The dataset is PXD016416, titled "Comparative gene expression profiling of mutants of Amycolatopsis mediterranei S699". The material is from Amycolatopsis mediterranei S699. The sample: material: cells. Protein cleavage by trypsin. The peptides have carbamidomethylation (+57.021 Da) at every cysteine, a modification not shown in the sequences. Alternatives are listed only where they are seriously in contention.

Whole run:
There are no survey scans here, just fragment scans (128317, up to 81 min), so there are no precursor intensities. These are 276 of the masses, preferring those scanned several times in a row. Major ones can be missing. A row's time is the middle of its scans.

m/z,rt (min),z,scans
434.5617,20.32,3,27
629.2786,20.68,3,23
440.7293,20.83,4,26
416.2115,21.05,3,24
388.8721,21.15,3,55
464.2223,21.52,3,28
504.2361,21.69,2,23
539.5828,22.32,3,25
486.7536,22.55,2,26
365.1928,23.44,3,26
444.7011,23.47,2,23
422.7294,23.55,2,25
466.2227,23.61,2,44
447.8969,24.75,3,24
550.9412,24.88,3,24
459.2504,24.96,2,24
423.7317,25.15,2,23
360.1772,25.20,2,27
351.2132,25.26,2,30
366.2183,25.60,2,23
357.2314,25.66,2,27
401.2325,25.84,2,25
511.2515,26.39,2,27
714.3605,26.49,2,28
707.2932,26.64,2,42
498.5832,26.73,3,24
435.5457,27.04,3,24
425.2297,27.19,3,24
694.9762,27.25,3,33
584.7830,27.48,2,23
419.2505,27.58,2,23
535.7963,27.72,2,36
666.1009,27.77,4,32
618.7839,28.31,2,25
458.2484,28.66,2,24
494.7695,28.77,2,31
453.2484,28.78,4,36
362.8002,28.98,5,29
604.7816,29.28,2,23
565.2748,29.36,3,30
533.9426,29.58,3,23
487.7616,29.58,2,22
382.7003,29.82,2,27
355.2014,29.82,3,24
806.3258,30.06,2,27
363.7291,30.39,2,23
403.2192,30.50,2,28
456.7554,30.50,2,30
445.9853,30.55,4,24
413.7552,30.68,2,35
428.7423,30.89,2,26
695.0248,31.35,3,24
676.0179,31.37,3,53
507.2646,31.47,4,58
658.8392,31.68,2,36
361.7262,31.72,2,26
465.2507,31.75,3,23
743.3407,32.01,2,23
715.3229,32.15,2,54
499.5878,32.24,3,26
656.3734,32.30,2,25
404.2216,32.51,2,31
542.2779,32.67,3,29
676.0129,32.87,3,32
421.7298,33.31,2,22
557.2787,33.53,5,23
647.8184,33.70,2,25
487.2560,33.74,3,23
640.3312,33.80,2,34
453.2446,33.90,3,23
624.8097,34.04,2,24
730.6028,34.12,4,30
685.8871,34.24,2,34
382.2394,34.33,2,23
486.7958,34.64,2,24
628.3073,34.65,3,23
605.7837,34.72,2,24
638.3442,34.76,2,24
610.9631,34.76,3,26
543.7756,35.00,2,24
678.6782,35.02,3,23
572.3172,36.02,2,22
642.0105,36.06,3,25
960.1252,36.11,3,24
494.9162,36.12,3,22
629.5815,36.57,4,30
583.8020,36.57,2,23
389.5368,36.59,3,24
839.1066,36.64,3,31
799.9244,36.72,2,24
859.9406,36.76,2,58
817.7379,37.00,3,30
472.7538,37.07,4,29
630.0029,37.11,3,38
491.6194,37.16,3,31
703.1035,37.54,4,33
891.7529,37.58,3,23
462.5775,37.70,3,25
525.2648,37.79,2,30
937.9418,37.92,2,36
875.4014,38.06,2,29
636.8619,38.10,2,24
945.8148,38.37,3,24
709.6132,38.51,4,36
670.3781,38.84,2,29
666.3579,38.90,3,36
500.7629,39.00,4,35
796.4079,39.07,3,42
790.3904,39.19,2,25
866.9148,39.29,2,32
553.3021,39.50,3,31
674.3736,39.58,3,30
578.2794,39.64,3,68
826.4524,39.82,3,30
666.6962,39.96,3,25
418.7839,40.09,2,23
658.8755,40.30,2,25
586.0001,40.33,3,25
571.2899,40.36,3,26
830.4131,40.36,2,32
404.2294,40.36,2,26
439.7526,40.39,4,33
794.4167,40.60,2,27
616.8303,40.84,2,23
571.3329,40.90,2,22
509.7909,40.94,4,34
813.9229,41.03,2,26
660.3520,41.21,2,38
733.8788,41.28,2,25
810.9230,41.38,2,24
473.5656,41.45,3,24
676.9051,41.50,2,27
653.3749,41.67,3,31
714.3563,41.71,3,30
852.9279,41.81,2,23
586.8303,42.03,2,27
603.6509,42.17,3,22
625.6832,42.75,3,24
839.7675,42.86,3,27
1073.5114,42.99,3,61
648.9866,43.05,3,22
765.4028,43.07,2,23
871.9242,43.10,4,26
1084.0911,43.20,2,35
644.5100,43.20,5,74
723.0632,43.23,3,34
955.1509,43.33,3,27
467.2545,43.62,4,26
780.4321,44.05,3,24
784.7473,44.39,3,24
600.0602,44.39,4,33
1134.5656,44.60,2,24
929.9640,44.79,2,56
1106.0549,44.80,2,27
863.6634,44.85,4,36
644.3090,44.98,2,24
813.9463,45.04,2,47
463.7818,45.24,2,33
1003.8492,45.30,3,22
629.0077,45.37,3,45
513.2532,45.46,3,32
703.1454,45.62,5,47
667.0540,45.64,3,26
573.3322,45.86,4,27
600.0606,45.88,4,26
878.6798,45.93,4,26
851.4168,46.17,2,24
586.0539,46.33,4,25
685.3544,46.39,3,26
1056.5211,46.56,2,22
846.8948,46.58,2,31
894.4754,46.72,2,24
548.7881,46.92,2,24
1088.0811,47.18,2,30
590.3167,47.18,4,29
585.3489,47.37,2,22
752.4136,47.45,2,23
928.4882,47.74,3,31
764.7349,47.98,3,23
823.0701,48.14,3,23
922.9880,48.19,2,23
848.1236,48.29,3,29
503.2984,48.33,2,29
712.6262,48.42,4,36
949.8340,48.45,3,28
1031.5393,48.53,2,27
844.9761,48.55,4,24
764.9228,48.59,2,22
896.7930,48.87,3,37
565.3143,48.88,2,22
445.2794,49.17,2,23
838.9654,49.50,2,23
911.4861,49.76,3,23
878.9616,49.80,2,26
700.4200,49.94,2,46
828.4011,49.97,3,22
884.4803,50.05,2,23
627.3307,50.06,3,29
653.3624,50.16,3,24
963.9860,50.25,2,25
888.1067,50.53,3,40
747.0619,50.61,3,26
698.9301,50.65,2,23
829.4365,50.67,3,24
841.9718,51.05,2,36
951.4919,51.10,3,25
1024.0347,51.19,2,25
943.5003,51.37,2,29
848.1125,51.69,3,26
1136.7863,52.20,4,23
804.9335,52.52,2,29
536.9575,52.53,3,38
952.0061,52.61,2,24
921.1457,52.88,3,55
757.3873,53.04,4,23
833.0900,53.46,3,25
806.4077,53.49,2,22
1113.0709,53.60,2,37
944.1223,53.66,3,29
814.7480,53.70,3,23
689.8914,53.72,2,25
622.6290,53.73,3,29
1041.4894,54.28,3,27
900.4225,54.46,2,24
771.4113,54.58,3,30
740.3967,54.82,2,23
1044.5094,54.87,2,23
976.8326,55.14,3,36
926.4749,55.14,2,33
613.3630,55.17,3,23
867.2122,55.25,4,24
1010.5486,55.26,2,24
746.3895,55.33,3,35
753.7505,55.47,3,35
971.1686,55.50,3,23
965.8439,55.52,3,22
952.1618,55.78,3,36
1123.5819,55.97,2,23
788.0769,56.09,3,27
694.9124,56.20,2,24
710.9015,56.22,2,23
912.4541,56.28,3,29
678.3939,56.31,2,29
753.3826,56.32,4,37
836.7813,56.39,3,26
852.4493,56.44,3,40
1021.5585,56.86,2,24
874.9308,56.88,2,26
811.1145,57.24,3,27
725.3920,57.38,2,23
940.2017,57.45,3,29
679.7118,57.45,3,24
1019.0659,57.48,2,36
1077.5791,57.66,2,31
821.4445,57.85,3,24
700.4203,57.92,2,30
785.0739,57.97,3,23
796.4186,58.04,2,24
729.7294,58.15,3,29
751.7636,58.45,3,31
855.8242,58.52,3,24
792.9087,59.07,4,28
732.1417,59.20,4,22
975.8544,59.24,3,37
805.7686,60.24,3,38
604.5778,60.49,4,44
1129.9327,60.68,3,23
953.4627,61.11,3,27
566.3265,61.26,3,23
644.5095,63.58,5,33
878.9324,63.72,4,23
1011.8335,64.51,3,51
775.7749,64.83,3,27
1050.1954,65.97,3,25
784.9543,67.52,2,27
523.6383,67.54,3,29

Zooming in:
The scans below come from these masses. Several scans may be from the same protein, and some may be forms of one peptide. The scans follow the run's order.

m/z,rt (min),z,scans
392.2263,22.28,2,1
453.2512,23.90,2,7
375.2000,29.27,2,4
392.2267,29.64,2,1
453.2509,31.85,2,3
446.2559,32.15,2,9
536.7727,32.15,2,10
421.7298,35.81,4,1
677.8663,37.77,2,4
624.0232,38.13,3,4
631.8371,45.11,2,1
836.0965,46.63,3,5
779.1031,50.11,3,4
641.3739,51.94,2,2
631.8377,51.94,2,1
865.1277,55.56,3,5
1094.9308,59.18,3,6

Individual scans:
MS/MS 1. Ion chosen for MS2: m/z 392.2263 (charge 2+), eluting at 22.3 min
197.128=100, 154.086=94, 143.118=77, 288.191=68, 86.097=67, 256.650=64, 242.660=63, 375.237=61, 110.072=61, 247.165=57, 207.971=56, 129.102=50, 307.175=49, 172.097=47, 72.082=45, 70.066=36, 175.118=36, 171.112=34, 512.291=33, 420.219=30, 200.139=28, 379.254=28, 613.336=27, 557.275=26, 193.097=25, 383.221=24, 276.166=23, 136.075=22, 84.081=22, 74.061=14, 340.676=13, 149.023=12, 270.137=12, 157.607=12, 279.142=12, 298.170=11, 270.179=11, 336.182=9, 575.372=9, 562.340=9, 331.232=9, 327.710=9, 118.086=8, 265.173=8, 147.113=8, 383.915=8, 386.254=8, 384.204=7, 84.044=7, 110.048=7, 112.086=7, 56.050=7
Annotation:
  175.118 y1
  276.166 y2
  375.237 y3
  512.291 y4
  256.650 y4++
  613.336 y5
  307.175 y5++
  171.112 b2
  298.170 y5-H2O++
  143.118 a2
  383.221 precursor-H2O++
  72.082 imm V
  74.061 imm T
  86.097 imm L/I
  110.072 imm H
  112.086 imm R-NH3
Proposed sequence: GLTHVTR [99%]

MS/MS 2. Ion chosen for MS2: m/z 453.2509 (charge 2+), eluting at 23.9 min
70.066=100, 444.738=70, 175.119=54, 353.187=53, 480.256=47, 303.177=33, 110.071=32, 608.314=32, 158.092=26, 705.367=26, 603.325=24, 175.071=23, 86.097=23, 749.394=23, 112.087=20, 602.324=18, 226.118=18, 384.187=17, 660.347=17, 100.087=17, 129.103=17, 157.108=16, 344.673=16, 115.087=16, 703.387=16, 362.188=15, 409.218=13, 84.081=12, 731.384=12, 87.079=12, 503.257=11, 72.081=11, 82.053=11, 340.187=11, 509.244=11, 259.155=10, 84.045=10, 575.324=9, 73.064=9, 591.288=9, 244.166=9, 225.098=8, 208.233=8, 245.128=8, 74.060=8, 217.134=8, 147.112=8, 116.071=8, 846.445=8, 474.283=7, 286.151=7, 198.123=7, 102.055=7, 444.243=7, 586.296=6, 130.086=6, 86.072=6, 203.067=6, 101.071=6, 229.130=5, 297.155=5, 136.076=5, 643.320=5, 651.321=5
Annotation:
  175.119 y1
  303.177 y3
  503.257 y5
  602.324 y6
  749.394 y7
  474.283 b4
  603.325 b5
  660.347 b6
  731.384 b7
  157.108 y1-H2O
  158.092 y1-NH3
  229.130 y2-NH3
  286.151 y3-NH3
  586.296 b5-NH3
  643.320 b6-NH3
  703.387 a7
  444.243 precursor-H2O++
  444.738 precursor-NH3++
  72.081 imm V
  84.045 imm E-H2O
  102.055 imm E
  112.087 imm R-NH3
Proposed sequence: RFVAEGAR [99%]

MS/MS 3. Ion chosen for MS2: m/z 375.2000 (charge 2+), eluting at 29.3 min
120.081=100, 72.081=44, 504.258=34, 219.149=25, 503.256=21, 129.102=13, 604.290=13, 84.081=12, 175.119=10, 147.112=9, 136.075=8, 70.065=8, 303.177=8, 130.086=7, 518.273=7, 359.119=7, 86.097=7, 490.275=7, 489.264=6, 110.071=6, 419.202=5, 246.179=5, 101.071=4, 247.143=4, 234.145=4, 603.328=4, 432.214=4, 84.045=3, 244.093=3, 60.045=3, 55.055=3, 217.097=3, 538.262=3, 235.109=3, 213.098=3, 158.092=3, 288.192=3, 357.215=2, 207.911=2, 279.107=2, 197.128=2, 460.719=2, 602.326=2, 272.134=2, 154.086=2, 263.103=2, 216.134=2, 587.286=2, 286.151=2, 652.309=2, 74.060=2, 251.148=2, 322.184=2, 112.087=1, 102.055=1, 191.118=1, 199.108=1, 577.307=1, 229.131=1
Compared with scan 2, this peptide measures about 156.10 Da lighter. Shared peaks include scan 2's y1, y3, y5 and y6.
Annotation:
  175.119 y1
  303.177 y3
  432.214 y4
  503.256 y5
  602.326 y6
  247.143 b2
  158.092 y1-NH3
  286.151 y3-NH3
  229.131 b2-H2O
  219.149 a2
  72.081 imm V
  84.045 imm E-H2O
  102.055 imm E
  112.087 imm R-NH3
  120.081 imm F
Proposed sequence: FVAEGAR [98%]

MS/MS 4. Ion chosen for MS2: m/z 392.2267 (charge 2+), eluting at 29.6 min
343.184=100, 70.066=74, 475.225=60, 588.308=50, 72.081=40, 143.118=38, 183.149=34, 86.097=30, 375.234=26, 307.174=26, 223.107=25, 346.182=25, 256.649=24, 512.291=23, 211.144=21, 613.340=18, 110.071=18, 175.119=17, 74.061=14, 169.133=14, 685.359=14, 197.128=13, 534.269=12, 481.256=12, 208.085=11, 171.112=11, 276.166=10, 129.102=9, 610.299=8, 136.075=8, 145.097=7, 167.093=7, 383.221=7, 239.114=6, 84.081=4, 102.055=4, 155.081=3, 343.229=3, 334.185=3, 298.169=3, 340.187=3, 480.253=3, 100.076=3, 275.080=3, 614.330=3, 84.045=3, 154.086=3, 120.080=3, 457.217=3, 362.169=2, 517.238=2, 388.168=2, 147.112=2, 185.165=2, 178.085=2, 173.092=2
Same precursor as scan 1, but 7 min later. Recurring here: that scan's b2, y1, y2, y3, y4, y4++, y5 and y5++.
Annotation:
  175.119 y1
  276.166 y2
  375.234 y3
  512.291 y4
  256.649 y4++
  613.340 y5
  307.174 y5++
  171.112 b2
  298.169 y5-H2O++
  143.118 a2
  383.221 precursor-H2O++
  72.081 imm V
  74.061 imm T
  86.097 imm L/I
  110.071 imm H
Proposed sequence: GLTHVTR [99%]
Probably co-isolated: VPLEGGGR, 2+, precursor 392.72. Ions: b2 197.128, y4 346.182, y5 475.225, y6 588.308, y7 685.359

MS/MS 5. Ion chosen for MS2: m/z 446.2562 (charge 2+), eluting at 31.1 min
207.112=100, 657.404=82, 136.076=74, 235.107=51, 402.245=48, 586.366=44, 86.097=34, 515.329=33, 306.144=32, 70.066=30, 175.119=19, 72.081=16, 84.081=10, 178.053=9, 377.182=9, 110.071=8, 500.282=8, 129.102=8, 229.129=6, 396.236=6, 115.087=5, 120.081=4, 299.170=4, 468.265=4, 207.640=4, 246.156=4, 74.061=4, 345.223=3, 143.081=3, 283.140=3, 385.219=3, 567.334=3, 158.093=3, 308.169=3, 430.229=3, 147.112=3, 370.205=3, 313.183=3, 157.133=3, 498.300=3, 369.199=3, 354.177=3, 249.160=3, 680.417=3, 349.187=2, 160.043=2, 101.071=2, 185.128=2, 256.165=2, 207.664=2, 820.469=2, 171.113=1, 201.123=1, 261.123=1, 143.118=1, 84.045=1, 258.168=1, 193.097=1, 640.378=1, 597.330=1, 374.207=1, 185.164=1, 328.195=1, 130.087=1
Annotation:
  175.119 y1
  246.156 y2
  345.223 y3
  402.245 y4
  515.329 y5
  258.168 y5++
  586.366 y6
  657.404 y7
  820.469 y8
  235.107 b2
  306.144 b3
  377.182 b4
  158.093 y1-NH3
  229.129 y2-NH3
  328.195 y3-NH3
  385.219 y4-NH3
  498.300 y5-NH3
  640.378 y7-NH3
  207.112 a2
  349.187 a4
  115.087 int AA-CO
  143.081 int AA
  143.118 int IG-CO
  157.133 int AI-CO
  171.113 int IG
  185.128 int AI
  256.165 int AAI
  72.081 imm V
  86.097 imm L/I
  136.076 imm Y
Proposed sequence: AYAAIGVAR [99%]
Probably co-isolated: RAPAPYLVVHGR, 3+, precursor 445.93. Ions: y3 369.199, b4 396.236, y4 468.265, y5 567.334, y6 680.417

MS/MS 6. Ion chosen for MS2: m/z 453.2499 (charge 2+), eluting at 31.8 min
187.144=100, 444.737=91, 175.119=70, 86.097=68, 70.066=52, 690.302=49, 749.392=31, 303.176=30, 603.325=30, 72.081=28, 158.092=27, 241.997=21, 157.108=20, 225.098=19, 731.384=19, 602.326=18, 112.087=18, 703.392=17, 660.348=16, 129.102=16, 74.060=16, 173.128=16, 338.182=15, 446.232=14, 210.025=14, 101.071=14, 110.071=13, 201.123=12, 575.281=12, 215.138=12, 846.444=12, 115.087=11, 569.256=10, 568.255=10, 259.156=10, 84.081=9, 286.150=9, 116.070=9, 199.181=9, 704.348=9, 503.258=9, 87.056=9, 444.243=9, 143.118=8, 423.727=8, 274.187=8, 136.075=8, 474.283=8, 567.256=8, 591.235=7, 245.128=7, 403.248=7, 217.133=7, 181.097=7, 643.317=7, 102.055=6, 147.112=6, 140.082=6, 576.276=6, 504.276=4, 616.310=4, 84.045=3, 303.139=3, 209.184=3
The same precursor as scan 2, but 8 min later. The peaks in common include that scan's b5, b6, b7, y1, y3, y5, y6 and y7.
Annotation:
  175.119 y1
  303.176 y3
  503.258 y5
  602.326 y6
  749.392 y7
  403.248 b3
  474.283 b4
  603.325 b5
  660.348 b6
  731.384 b7
  157.108 y1-H2O
  158.092 y1-NH3
  286.150 y3-NH3
  643.317 b6-NH3
  703.392 a7
  444.243 precursor-H2O++
  444.737 precursor-NH3++
  72.081 imm V
  84.045 imm E-H2O
  102.055 imm E
  112.087 imm R-NH3
Proposed sequence: RFVAEGAR [99%]

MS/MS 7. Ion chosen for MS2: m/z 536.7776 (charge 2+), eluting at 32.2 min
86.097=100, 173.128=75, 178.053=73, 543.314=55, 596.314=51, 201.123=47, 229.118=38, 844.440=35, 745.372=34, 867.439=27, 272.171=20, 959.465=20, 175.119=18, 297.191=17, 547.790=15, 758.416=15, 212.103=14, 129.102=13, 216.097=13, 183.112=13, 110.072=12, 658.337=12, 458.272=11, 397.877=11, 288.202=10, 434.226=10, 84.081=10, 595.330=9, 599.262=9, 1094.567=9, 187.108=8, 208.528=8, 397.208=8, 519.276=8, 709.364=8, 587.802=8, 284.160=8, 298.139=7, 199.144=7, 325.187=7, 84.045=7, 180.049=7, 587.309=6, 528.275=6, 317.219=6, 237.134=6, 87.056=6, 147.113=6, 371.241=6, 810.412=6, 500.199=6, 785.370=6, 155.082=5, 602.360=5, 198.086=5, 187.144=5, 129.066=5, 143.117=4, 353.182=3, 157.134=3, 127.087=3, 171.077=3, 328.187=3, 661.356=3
Annotation:
  147.113 y1
  317.219 y3
  543.314 y5
  658.337 y6
  745.372 y7
  844.440 y8
  959.465 y9
  229.118 b2
  328.187 b3
  129.102 y1-H2O
  397.208 b4-H2O
  201.123 a2
  298.139 int PEA
  84.045 imm E-H2O
  84.081 imm K-NH3
  86.097 imm L/I
Proposed sequence: LDVSDPEAVK [99%]

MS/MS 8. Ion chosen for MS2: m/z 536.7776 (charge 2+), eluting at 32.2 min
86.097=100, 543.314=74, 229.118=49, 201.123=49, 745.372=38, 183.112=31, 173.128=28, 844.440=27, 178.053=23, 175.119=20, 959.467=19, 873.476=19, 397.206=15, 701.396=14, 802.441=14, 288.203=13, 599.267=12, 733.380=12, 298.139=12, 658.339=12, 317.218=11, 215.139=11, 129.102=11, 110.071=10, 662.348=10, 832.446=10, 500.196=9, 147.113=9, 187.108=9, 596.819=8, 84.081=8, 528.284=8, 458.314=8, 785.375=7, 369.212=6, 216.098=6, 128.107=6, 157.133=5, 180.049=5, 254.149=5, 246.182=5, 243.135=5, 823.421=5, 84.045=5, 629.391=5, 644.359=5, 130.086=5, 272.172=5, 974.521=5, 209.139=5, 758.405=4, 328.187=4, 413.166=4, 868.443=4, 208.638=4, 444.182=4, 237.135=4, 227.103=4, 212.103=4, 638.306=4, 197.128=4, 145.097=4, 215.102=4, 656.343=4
The same precursor as scan 7 and at about the same time. Shared peaks include that scan's b3, y1, y3, y5, y6, y7, y8 and y9.
Annotation:
  147.113 y1
  246.182 y2
  317.218 y3
  543.314 y5
  658.339 y6
  745.372 y7
  844.440 y8
  959.467 y9
  229.118 b2
  328.187 b3
  129.102 y1-H2O
  130.086 y1-NH3
  397.206 b4-H2O
  201.123 a2
  187.108 int VS
  215.102 int DV
  227.103 int PE
  298.139 int PEA
  413.166 int DPEA
  84.045 imm E-H2O
  84.081 imm K-NH3
  86.097 imm L/I
Proposed sequence: LDVSDPEAVK [99%]

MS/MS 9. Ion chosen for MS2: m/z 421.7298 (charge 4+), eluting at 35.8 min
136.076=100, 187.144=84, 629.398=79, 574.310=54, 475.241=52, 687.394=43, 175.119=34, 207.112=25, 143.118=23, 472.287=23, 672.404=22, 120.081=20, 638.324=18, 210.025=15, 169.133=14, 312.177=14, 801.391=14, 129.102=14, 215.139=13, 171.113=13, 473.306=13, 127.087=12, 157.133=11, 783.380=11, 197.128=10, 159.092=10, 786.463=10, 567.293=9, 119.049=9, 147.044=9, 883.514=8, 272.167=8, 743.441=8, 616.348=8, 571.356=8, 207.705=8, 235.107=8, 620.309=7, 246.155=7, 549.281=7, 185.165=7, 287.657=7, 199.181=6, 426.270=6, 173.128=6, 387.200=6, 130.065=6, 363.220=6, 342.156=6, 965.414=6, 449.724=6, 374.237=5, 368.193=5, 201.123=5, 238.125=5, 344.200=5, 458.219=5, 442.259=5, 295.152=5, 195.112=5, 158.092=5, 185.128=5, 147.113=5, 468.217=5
Annotation:
  175.119 y1
  312.177 y2
  475.241 y3
  238.125 y3++
  574.310 y4
  287.657 y4++
  687.394 y5
  344.200 y5++
  786.463 y6
  883.514 y7
  442.259 y7++
  235.107 b2
  801.391 b8
  449.724 b9++
  158.092 y1-NH3
  295.152 y2-NH3
  458.219 y3-NH3
  783.380 b8-H2O
  207.112 a2
  169.133 int VP-CO
  197.128 int VP
  136.076 imm Y
Proposed sequence: YAVGHSSVPVIVYHR [99%]
Probably co-isolated: VATVSLPR, 2+, precursor 421.76. Ions: b2 171.113, y4 472.287, y5 571.356, y6 672.404, y7 743.441

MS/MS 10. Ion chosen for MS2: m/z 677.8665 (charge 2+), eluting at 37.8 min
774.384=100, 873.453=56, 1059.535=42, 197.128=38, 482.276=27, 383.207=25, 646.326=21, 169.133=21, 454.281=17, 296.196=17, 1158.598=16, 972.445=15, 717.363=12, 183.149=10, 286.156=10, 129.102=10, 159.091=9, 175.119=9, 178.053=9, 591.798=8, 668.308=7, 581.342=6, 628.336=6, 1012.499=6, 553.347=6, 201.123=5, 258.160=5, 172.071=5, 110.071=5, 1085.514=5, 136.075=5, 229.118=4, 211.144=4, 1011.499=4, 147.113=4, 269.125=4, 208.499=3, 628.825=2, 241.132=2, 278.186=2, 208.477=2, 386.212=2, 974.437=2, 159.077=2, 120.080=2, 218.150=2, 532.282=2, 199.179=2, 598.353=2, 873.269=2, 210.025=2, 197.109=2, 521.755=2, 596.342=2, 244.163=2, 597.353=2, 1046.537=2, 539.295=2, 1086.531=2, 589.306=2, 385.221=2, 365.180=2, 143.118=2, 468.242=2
Annotation:
  175.119 y1
  532.282 y6
  589.306 y7
  646.326 y8
  717.363 y9
  774.384 y10
  873.453 y11
  1059.535 y12
  1158.598 y13
  628.336 y14++
  197.128 b2
  296.196 b3
  482.276 b4
  581.342 b5
  386.212 y4-H2O
  521.755 y12-NH3++
  278.186 b3-H2O
  169.133 a2
  454.281 a4
  553.347 a5
  159.077 int AS
  172.071 int GGG
  258.160 int VW-CO
  286.156 int VW
  383.207 int PVW
  385.221 int VWV
  539.295 int PVWVG
  159.091 imm W
Proposed sequence: VPVWVGAGGGAASAR [99%]

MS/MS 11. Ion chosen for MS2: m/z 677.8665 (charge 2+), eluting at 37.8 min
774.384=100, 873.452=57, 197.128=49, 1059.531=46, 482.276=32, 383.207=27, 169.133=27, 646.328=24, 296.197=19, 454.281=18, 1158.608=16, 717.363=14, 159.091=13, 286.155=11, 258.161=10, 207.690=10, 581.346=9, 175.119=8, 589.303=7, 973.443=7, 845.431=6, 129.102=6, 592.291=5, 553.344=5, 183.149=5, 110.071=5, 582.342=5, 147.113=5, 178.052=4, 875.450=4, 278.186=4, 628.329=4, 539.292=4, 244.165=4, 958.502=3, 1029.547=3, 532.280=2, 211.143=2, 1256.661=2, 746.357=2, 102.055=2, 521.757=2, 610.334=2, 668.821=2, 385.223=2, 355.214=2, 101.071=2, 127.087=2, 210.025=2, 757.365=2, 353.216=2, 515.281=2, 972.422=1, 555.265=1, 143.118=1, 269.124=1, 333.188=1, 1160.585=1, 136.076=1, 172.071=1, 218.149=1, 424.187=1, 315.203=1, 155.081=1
Same precursor as scan 10 and at about the same time. Shared peaks include that scan's y7, y8, y9, y10, y11, y12, y13 and y14++.
Annotation:
  175.119 y1
  333.188 y3
  532.280 y6
  589.303 y7
  646.328 y8
  717.363 y9
  774.384 y10
  873.452 y11
  1059.531 y12
  1158.608 y13
  628.329 y14++
  197.128 b2
  296.197 b3
  482.276 b4
  581.346 b5
  757.365 y10-NH3
  521.757 y12-NH3++
  278.186 b3-H2O
  169.133 a2
  454.281 a4
  172.071 int GGG
  258.161 int VW-CO
  286.155 int VW
  383.207 int PVW
  385.223 int VWV
  610.334 int PVWVGA
  159.091 imm W
Proposed sequence: VPVWVGAGGGAASAR [99%]

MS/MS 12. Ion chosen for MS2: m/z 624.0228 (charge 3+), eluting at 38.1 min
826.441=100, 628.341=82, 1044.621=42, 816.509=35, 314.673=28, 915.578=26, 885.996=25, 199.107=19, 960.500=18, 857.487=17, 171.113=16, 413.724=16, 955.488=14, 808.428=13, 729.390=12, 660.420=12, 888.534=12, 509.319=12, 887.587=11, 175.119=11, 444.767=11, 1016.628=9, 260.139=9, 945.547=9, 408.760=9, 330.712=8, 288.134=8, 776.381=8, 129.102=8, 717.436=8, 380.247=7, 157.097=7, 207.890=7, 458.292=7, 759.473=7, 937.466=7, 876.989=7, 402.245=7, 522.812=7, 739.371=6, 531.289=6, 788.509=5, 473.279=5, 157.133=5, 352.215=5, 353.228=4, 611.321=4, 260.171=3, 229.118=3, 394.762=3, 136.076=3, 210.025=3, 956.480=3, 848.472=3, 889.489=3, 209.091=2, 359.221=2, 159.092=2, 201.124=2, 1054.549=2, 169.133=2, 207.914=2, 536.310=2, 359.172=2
Annotation:
  175.119 y1
  402.245 y3
  531.289 y4
  628.341 y5
  314.673 y5++
  729.390 y6
  826.441 y7
  413.724 y7++
  955.488 y8
  1054.549 y9
  857.487 y15++
  885.996 y16++
  157.097 b2
  509.319 b5
  352.215 b7++
  816.509 b8
  408.760 b8++
  915.578 b9
  458.292 b9++
  1044.621 b10
  522.812 b10++
  848.472 b16++
  611.321 y5-NH3
  808.428 y7-H2O
  937.466 y8-H2O
  876.989 y16-H2O++
  129.102 a2
  788.509 a8
  887.587 a9
  1016.628 a10
  171.113 int PT-CO
  199.107 int PT
  201.124 int VE-CO
  229.118 int VE
  353.228 int PVR
  536.310 int PPLVE
  660.420 int PVRPPL
Proposed sequence: VGPVRPPLVEPTPEQVR [99%]

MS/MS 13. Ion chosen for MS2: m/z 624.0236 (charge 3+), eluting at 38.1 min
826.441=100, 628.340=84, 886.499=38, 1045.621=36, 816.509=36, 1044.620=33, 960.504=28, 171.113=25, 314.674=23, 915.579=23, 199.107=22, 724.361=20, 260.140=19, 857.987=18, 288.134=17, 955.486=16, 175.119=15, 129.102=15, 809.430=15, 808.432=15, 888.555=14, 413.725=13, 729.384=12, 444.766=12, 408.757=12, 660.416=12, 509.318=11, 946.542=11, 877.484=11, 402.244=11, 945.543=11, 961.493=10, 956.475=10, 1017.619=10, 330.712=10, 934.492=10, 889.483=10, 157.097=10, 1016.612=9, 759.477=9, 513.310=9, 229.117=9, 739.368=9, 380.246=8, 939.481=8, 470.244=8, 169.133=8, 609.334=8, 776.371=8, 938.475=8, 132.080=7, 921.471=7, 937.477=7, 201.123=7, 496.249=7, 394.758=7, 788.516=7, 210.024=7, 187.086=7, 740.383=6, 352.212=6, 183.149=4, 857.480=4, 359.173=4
Same precursor as scan 12 and at about the same time. The peaks in common include that scan's y3, y5, y5++, y6, y7, y7++, y8 and y15++.
Annotation:
  175.119 y1
  402.244 y3
  628.340 y5
  314.674 y5++
  729.384 y6
  826.441 y7
  413.725 y7++
  955.486 y8
  857.480 y15++
  157.097 b2
  509.318 b5
  352.212 b7++
  816.509 b8
  408.757 b8++
  915.579 b9
  1044.620 b10
  808.432 y7-H2O
  937.477 y8-H2O
  877.484 y16-NH3++
  129.102 a2
  788.516 a8
  171.113 int PT-CO
  199.107 int PT
  201.123 int VE-CO
  229.117 int VE
  660.416 int PVRPPL
  809.430 y7-H2O isotope
  938.475 y8-H2O isotope
  939.481 y8-H2O 2nd isotope
  1045.621 b10 isotope
Proposed sequence: VGPVRPPLVEPTPEQVR [99%]

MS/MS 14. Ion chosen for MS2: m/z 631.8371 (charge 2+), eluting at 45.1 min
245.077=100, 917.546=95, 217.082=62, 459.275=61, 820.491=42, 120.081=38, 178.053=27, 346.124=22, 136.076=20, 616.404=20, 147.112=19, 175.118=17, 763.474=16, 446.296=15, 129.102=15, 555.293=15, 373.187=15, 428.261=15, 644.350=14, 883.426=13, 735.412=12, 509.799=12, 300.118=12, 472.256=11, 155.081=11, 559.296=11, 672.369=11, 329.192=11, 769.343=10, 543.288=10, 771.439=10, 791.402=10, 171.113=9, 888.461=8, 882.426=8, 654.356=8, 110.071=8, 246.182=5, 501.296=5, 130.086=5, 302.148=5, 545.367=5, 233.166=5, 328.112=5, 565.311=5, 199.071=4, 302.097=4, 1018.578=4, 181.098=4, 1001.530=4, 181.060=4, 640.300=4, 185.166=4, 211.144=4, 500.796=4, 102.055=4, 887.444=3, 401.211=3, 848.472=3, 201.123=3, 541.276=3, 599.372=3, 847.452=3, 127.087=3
Annotation:
  147.112 y1
  246.182 y2
  446.296 y4
  545.367 y5
  616.404 y6
  763.474 y7
  820.491 y8
  917.546 y9
  459.275 y9++
  509.799 y10++
  245.077 b2
  346.124 b3
  129.102 y1-H2O
  130.086 y1-NH3
  599.372 y6-NH3
  500.796 y10-H2O++
  565.311 y11-H2O++
  328.112 b3-H2O
  217.082 a2
  127.087 int PG-CO
  155.081 int PG
  171.113 int AV
  201.123 int SL
  302.148 int PGF
  373.187 int PGFA
  472.256 int PGFAV
  102.055 imm E
  120.081 imm F
Proposed sequence: DETPGFAVSLVK [99%]

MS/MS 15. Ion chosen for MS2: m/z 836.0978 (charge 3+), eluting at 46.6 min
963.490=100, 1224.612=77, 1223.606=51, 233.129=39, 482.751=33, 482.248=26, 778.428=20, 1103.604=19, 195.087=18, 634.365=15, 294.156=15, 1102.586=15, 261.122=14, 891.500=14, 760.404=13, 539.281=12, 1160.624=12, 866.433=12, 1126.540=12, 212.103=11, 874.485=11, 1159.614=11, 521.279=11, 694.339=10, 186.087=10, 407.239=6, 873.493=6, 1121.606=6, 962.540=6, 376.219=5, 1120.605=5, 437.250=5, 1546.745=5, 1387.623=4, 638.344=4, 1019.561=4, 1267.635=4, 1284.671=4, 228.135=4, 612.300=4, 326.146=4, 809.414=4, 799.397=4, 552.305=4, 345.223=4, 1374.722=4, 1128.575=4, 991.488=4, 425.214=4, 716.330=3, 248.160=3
Annotation:
  248.160 y2
  376.219 y4
  539.281 y5
  638.344 y6
  809.414 y8
  866.433 y9
  963.490 y10
  482.248 y10++
  1126.540 y11
  1223.606 y12
  612.300 y12++
  195.087 b2
  294.156 b3
  407.239 b4
  521.279 b5
  634.365 b6
  778.428 b8
  891.500 b9
  962.540 b10
  1019.561 b11
  1120.605 b12
  425.214 y9-NH3++
  760.404 b8-H2O
  873.493 b9-H2O
  874.485 b9-NH3
  437.250 b9-H2O++
  1102.586 b12-H2O
  212.103 int PGG
  228.135 int IN
  233.129 int YP-CO
  261.122 int YP
  326.146 int PGGN
  1121.606 b12 isotope
  1224.612 y12 isotope
Proposed sequence: GHVINIGSIAGTYPYPGGNVYGATK [99%]

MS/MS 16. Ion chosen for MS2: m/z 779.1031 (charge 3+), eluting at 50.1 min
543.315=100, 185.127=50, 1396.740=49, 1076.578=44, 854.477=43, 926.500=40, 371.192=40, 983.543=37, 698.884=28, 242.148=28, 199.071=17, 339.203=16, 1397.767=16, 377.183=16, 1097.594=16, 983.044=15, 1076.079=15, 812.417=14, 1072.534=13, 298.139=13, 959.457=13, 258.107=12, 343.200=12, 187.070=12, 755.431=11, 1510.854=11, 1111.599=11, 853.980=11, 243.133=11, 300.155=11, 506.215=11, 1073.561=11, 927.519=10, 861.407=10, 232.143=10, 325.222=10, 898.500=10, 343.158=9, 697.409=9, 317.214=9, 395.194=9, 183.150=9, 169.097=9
Against scan 7, this peptide measures about 1262.75 Da heavier. Shared peaks include scan 7's y3, y5 and y9.
Annotation:
  317.214 y3
  543.315 y5
  959.457 y9
  1072.534 y10
  1396.740 y13
  698.884 y13++
  755.431 y14++
  926.500 y18++
  983.044 y19++
  1076.079 y21++
  1111.599 y22++
  185.127 b2
  242.148 b3
  371.192 b4
  187.070 int GE
  243.133 int EL
  258.107 int AGE
  298.139 int PEA
  300.155 int GEL
  325.222 int PVK
  343.158 int GDAV
Proposed sequence: LAGELGDAVLPVKLDVSDPEAVK [90%]

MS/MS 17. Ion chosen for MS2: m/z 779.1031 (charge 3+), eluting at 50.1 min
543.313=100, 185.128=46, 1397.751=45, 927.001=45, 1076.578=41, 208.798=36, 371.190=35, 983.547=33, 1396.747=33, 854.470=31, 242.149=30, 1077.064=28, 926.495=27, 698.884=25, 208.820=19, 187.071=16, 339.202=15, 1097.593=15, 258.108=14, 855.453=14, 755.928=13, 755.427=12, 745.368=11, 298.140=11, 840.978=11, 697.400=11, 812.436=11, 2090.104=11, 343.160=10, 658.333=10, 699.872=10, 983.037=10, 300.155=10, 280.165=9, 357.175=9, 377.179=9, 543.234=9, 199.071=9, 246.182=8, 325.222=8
The same precursor as scan 16 and at about the same time. Shared peaks include scan 16's b3, b4, y5, y13, y13++, y14++, y18++ and y19++.
Annotation:
  246.182 y2
  543.313 y5
  658.333 y6
  745.368 y7
  1396.747 y13
  698.884 y13++
  755.427 y14++
  926.495 y18++
  983.037 y19++
  185.128 b2
  242.149 b3
  371.190 b4
  2090.104 b21
  187.071 int GE
  258.108 int AGE
  298.140 int PEA
  300.155 int GEL
  325.222 int PVK
  343.160 int GDAV
  357.175 int GELG
  755.928 y14++ isotope
  927.001 y18++ isotope
  1397.751 y13 isotope
Proposed sequence: LAGELGDAVLPVKLDVSDPEAVK [90%]

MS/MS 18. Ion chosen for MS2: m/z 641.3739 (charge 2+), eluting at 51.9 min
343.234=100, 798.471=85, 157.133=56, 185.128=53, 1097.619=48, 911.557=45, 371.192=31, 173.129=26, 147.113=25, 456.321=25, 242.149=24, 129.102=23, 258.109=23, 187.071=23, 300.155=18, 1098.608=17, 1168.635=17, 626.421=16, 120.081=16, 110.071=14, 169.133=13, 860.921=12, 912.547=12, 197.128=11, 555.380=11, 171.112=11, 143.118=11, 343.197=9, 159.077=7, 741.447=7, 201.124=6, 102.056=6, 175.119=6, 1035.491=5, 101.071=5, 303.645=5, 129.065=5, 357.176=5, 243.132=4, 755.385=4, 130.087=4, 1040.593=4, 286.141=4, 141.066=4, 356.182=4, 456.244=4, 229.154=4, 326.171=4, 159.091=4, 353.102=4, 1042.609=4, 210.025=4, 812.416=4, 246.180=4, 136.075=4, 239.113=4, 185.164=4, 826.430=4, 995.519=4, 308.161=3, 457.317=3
Against scan 16, this peptide measures about 1053.55 Da lighter. The peaks in common include that scan's b2, b3 and b4.
Annotation:
  147.113 y1
  246.180 y2
  343.234 y3
  456.321 y4
  555.380 y5
  626.421 y6
  741.447 y7
  798.471 y8
  911.557 y9
  1040.593 y10
  1097.619 y11
  185.128 b2
  242.149 b3
  371.192 b4
  826.430 b9
  129.102 y1-H2O
  130.087 y1-NH3
  229.154 y2-NH3
  157.133 a2
  343.197 a4
  101.071 int AG-CO
  129.065 int AG
  143.118 int LG-CO
  159.077 int GE-CO
  169.133 int PV-CO
  171.112 int LG
  187.071 int GE
  197.128 int PV
  243.132 int EL
  258.109 int AGE
  286.141 int LGD
  300.155 int GEL
  357.176 int GELG
  102.056 imm E
Proposed sequence: LAGELGDAVLPVK [99%]

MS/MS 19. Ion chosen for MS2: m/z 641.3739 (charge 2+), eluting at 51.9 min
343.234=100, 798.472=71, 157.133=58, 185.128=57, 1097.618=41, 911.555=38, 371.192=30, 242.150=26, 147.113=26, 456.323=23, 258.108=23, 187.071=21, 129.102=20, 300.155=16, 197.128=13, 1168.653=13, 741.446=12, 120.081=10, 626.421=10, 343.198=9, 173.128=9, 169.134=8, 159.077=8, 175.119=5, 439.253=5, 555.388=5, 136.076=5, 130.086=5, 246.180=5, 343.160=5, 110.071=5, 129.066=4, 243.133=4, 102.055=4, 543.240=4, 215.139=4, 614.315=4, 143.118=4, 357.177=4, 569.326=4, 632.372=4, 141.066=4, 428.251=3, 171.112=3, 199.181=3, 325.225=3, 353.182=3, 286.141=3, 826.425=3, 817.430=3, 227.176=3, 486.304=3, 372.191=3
The same precursor as scan 18 and at about the same time. Recurring here: scan 18's y3, y4, y5, y6, y7, y8, y9 and y11.
Annotation:
  147.113 y1
  246.180 y2
  343.234 y3
  456.323 y4
  555.388 y5
  626.421 y6
  741.446 y7
  798.472 y8
  911.555 y9
  1097.618 y11
  1168.653 y12
  185.128 b2
  242.150 b3
  371.192 b4
  826.425 b9
  129.102 y1-H2O
  130.086 y1-NH3
  325.225 y3-H2O
  353.182 b4-H2O
  157.133 a2
  343.198 a4
  632.372 precursor-H2O++
  129.066 int AG
  143.118 int LG-CO
  159.077 int GE-CO
  169.134 int PV-CO
  171.112 int LG
  187.071 int GE
  197.128 int PV
  215.139 int EL-CO
  243.133 int EL
  258.108 int AGE
  286.141 int LGD
  300.155 int GEL
  343.160 int GDAV
  357.177 int GELG
  102.055 imm E
Proposed sequence: LAGELGDAVLPVK [99%]

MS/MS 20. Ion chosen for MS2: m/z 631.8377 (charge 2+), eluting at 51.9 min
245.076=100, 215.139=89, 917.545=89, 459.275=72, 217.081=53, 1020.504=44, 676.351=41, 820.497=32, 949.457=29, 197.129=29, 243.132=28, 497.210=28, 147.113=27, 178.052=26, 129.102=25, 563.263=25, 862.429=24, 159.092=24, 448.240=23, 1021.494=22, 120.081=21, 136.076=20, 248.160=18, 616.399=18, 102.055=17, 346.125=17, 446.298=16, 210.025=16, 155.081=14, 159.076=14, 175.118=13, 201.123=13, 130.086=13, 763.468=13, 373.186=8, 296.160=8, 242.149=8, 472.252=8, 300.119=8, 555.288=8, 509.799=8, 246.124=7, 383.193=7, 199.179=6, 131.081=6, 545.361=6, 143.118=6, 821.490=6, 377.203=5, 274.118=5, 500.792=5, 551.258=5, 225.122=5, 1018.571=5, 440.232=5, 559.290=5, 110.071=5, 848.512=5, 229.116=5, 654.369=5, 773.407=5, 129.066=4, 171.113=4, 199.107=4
Same precursor as scan 14, but 7 min later. The peaks in common include scan 14's y4, y5, y6, y7, y8, y9, y9++ and y10++.
Annotation:
  147.113 y1
  446.298 y4
  545.361 y5
  616.399 y6
  763.468 y7
  820.497 y8
  917.545 y9
  459.275 y9++
  509.799 y10++
  245.076 b2
  346.125 b3
  129.102 y1-H2O
  130.086 y1-NH3
  500.792 y10-H2O++
  217.081 a2
  373.186 int PGFA
  472.252 int PGFAV
  559.290 int PGFAVS
  102.055 imm E
  120.081 imm F
Proposed sequence: DETPGFAVSLVK [99%]
Probably co-isolated: EIASWLDAETK, 2+, precursor 631.81. Ions: b2 243.132, y2 248.160, y3 377.203, y4 448.240, y5 563.263, y6 676.351, y7 862.429, y8 949.457, y9 1020.504

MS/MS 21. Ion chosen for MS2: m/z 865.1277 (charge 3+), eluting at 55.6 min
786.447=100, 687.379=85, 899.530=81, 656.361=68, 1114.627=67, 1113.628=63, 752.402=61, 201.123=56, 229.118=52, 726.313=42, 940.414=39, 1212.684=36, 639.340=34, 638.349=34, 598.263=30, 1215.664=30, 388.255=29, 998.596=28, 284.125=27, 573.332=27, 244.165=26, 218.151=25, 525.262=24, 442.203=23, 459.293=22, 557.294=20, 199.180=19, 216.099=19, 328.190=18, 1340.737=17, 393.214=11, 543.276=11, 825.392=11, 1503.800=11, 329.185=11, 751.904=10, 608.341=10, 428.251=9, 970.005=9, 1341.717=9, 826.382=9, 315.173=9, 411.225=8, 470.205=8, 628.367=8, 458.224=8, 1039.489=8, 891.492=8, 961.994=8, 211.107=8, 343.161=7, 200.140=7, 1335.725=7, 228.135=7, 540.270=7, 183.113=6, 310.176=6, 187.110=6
Annotation:
  218.151 y2
  388.255 y4
  459.293 y5
  573.332 y6
  687.379 y7
  786.447 y8
  899.530 y9
  998.596 y10
  1113.628 y11
  1212.684 y12
  1340.737 y13
  229.118 b2
  328.190 b3
  543.276 b5
  656.361 b6
  200.140 y2-H2O
  211.107 b2-H2O
  310.176 b3-H2O
  411.225 b4-H2O
  525.262 b5-H2O
  638.349 b6-H2O
  639.340 b6-NH3
  201.123 a2
  628.367 a6
  216.099 int TN
  228.135 int NL
  284.125 int PAD
  329.185 int TNL
  343.161 int QVD
  428.251 int VTNL
  470.205 int PADW
  598.263 int PADWQ
  1114.627 y11 isotope
Proposed sequence: EVVTNLPADWQQVDVLVNNAGLAK [99%]

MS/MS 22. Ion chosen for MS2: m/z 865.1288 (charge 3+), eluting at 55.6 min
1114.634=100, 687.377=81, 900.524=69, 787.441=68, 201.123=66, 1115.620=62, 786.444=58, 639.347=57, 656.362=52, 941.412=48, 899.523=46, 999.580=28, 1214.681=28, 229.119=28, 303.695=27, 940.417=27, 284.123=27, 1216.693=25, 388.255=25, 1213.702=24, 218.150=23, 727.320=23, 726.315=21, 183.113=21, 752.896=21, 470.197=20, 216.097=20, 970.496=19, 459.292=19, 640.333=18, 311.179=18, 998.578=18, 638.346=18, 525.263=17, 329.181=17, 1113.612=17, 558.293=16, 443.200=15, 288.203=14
The same precursor as scan 21 and at about the same time. The peaks in common include scan 21's b6, y2, y4, y5, y7, y8, y9 and y11.
Annotation:
  218.150 y2
  388.255 y4
  459.292 y5
  687.377 y7
  786.444 y8
  899.523 y9
  1113.612 y11
  229.119 b2
  656.362 b6
  525.263 b5-H2O
  638.346 b6-H2O
  201.123 a2
  284.123 int PAD
  329.181 int TNL
  443.200 int WQQ
  726.315 int PADWQQ
Proposed sequence: EVVTNLPADWQQVDVLVNNAGLAK [90%]

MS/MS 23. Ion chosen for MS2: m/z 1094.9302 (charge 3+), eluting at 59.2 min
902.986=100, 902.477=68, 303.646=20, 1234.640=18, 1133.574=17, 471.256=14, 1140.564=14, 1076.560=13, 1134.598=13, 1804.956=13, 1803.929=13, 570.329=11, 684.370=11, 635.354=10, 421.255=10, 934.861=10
Annotation:
  421.255 y3
  635.354 y5
  1076.560 y10
  1133.574 y11
  1234.640 y12
  1803.929 y17
  902.477 y17++
  684.370 b8
  1140.564 b14
  471.256 int LPPY
  570.329 int PPYLV
  902.986 y17++ isotope
Proposed sequence: AGIATAQAGGADGVLLLPPYLVTGPSSGLVDFVR [60%] or none of these [40%]

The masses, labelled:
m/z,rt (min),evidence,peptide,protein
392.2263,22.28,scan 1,GLTHVTR,Short-chain dehydrogenase/reductase SDR (A0A9R0UC49)
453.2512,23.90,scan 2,RFVAEGAR,Short-chain dehydrogenase/reductase SDR (A0A9R0UC49)
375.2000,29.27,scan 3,FVAEGAR,Short-chain dehydrogenase/reductase SDR (A0A9R0UC49)
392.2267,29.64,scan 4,GLTHVTR,Short-chain dehydrogenase/reductase SDR (A0A9R0UC49)
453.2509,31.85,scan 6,RFVAEGAR,Short-chain dehydrogenase/reductase SDR (A0A9R0UC49)
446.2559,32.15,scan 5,AYAAIGVAR,Probable 5-dehydro-4-deoxyglucarate dehydratase (A0A9R0P1J7)
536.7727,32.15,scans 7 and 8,LDVSDPEAVK,Short-chain dehydrogenase/reductase SDR (A0A9R0UC49)
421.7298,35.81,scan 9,YAVGHSSVPVIVYHR,Probable 5-dehydro-4-deoxyglucarate dehydratase (A0A9R0P1J7)
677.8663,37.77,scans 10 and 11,VPVWVGAGGGAASAR,Probable 5-dehydro-4-deoxyglucarate dehydratase (A0A9R0P1J7)
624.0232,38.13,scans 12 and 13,VGPVRPPLVEPTPEQVR,Probable 5-dehydro-4-deoxyglucarate dehydratase (A0A9R0P1J7)
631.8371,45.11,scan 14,DETPGFAVSLVK,Probable 5-dehydro-4-deoxyglucarate dehydratase (A0A9R0P1J7)
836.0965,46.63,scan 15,GHVINIGSIAGTYPYPGGNVYGATK,Short-chain dehydrogenase/reductase SDR (A0A9R0UC49)
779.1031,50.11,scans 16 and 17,LAGELGDAVLPVKLDVSDPEAVK,Short-chain dehydrogenase/reductase SDR (A0A9R0UC49)
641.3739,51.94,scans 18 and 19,LAGELGDAVLPVK,Short-chain dehydrogenase/reductase SDR (A0A9R0UC49)
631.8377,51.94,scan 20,DETPGFAVSLVK,Probable 5-dehydro-4-deoxyglucarate dehydratase (A0A9R0P1J7)
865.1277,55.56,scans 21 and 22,EVVTNLPADWQQVDVLVNNAGLAK,Short-chain dehydrogenase/reductase SDR (A0A9R0UC49)
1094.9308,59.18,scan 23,AGIATAQAGGADGVLLLPPYLVTGPSSGLVDFVR (uncertain),"Probable 5-dehydro-4-deoxyglucarate dehydratase (A0A9R0P1J7), if the peptide is right"

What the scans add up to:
- Scans 1, 2, 3, 4, 6, 7, 8, 15, 16, 17, 18, 19, 21 and 22: 8 peptides of Short-chain dehydrogenase/reductase SDR (RAM_35405, A0A9R0UC49). These scans cover residues 22-29, 43-89, 112-118 and 130-154 of its 253 residues.
- Scans 5, 9, 10, 11, 12, 13, 14 and 20: 5 peptides of Probable 5-dehydro-4-deoxyglucarate dehydratase (RAM_30640, A0A9R0P1J7). These scans cover residues 77-91, 126-140, 205-213, 257-268 and 278-294 of its 311 residues. Scan 23 may belong here too.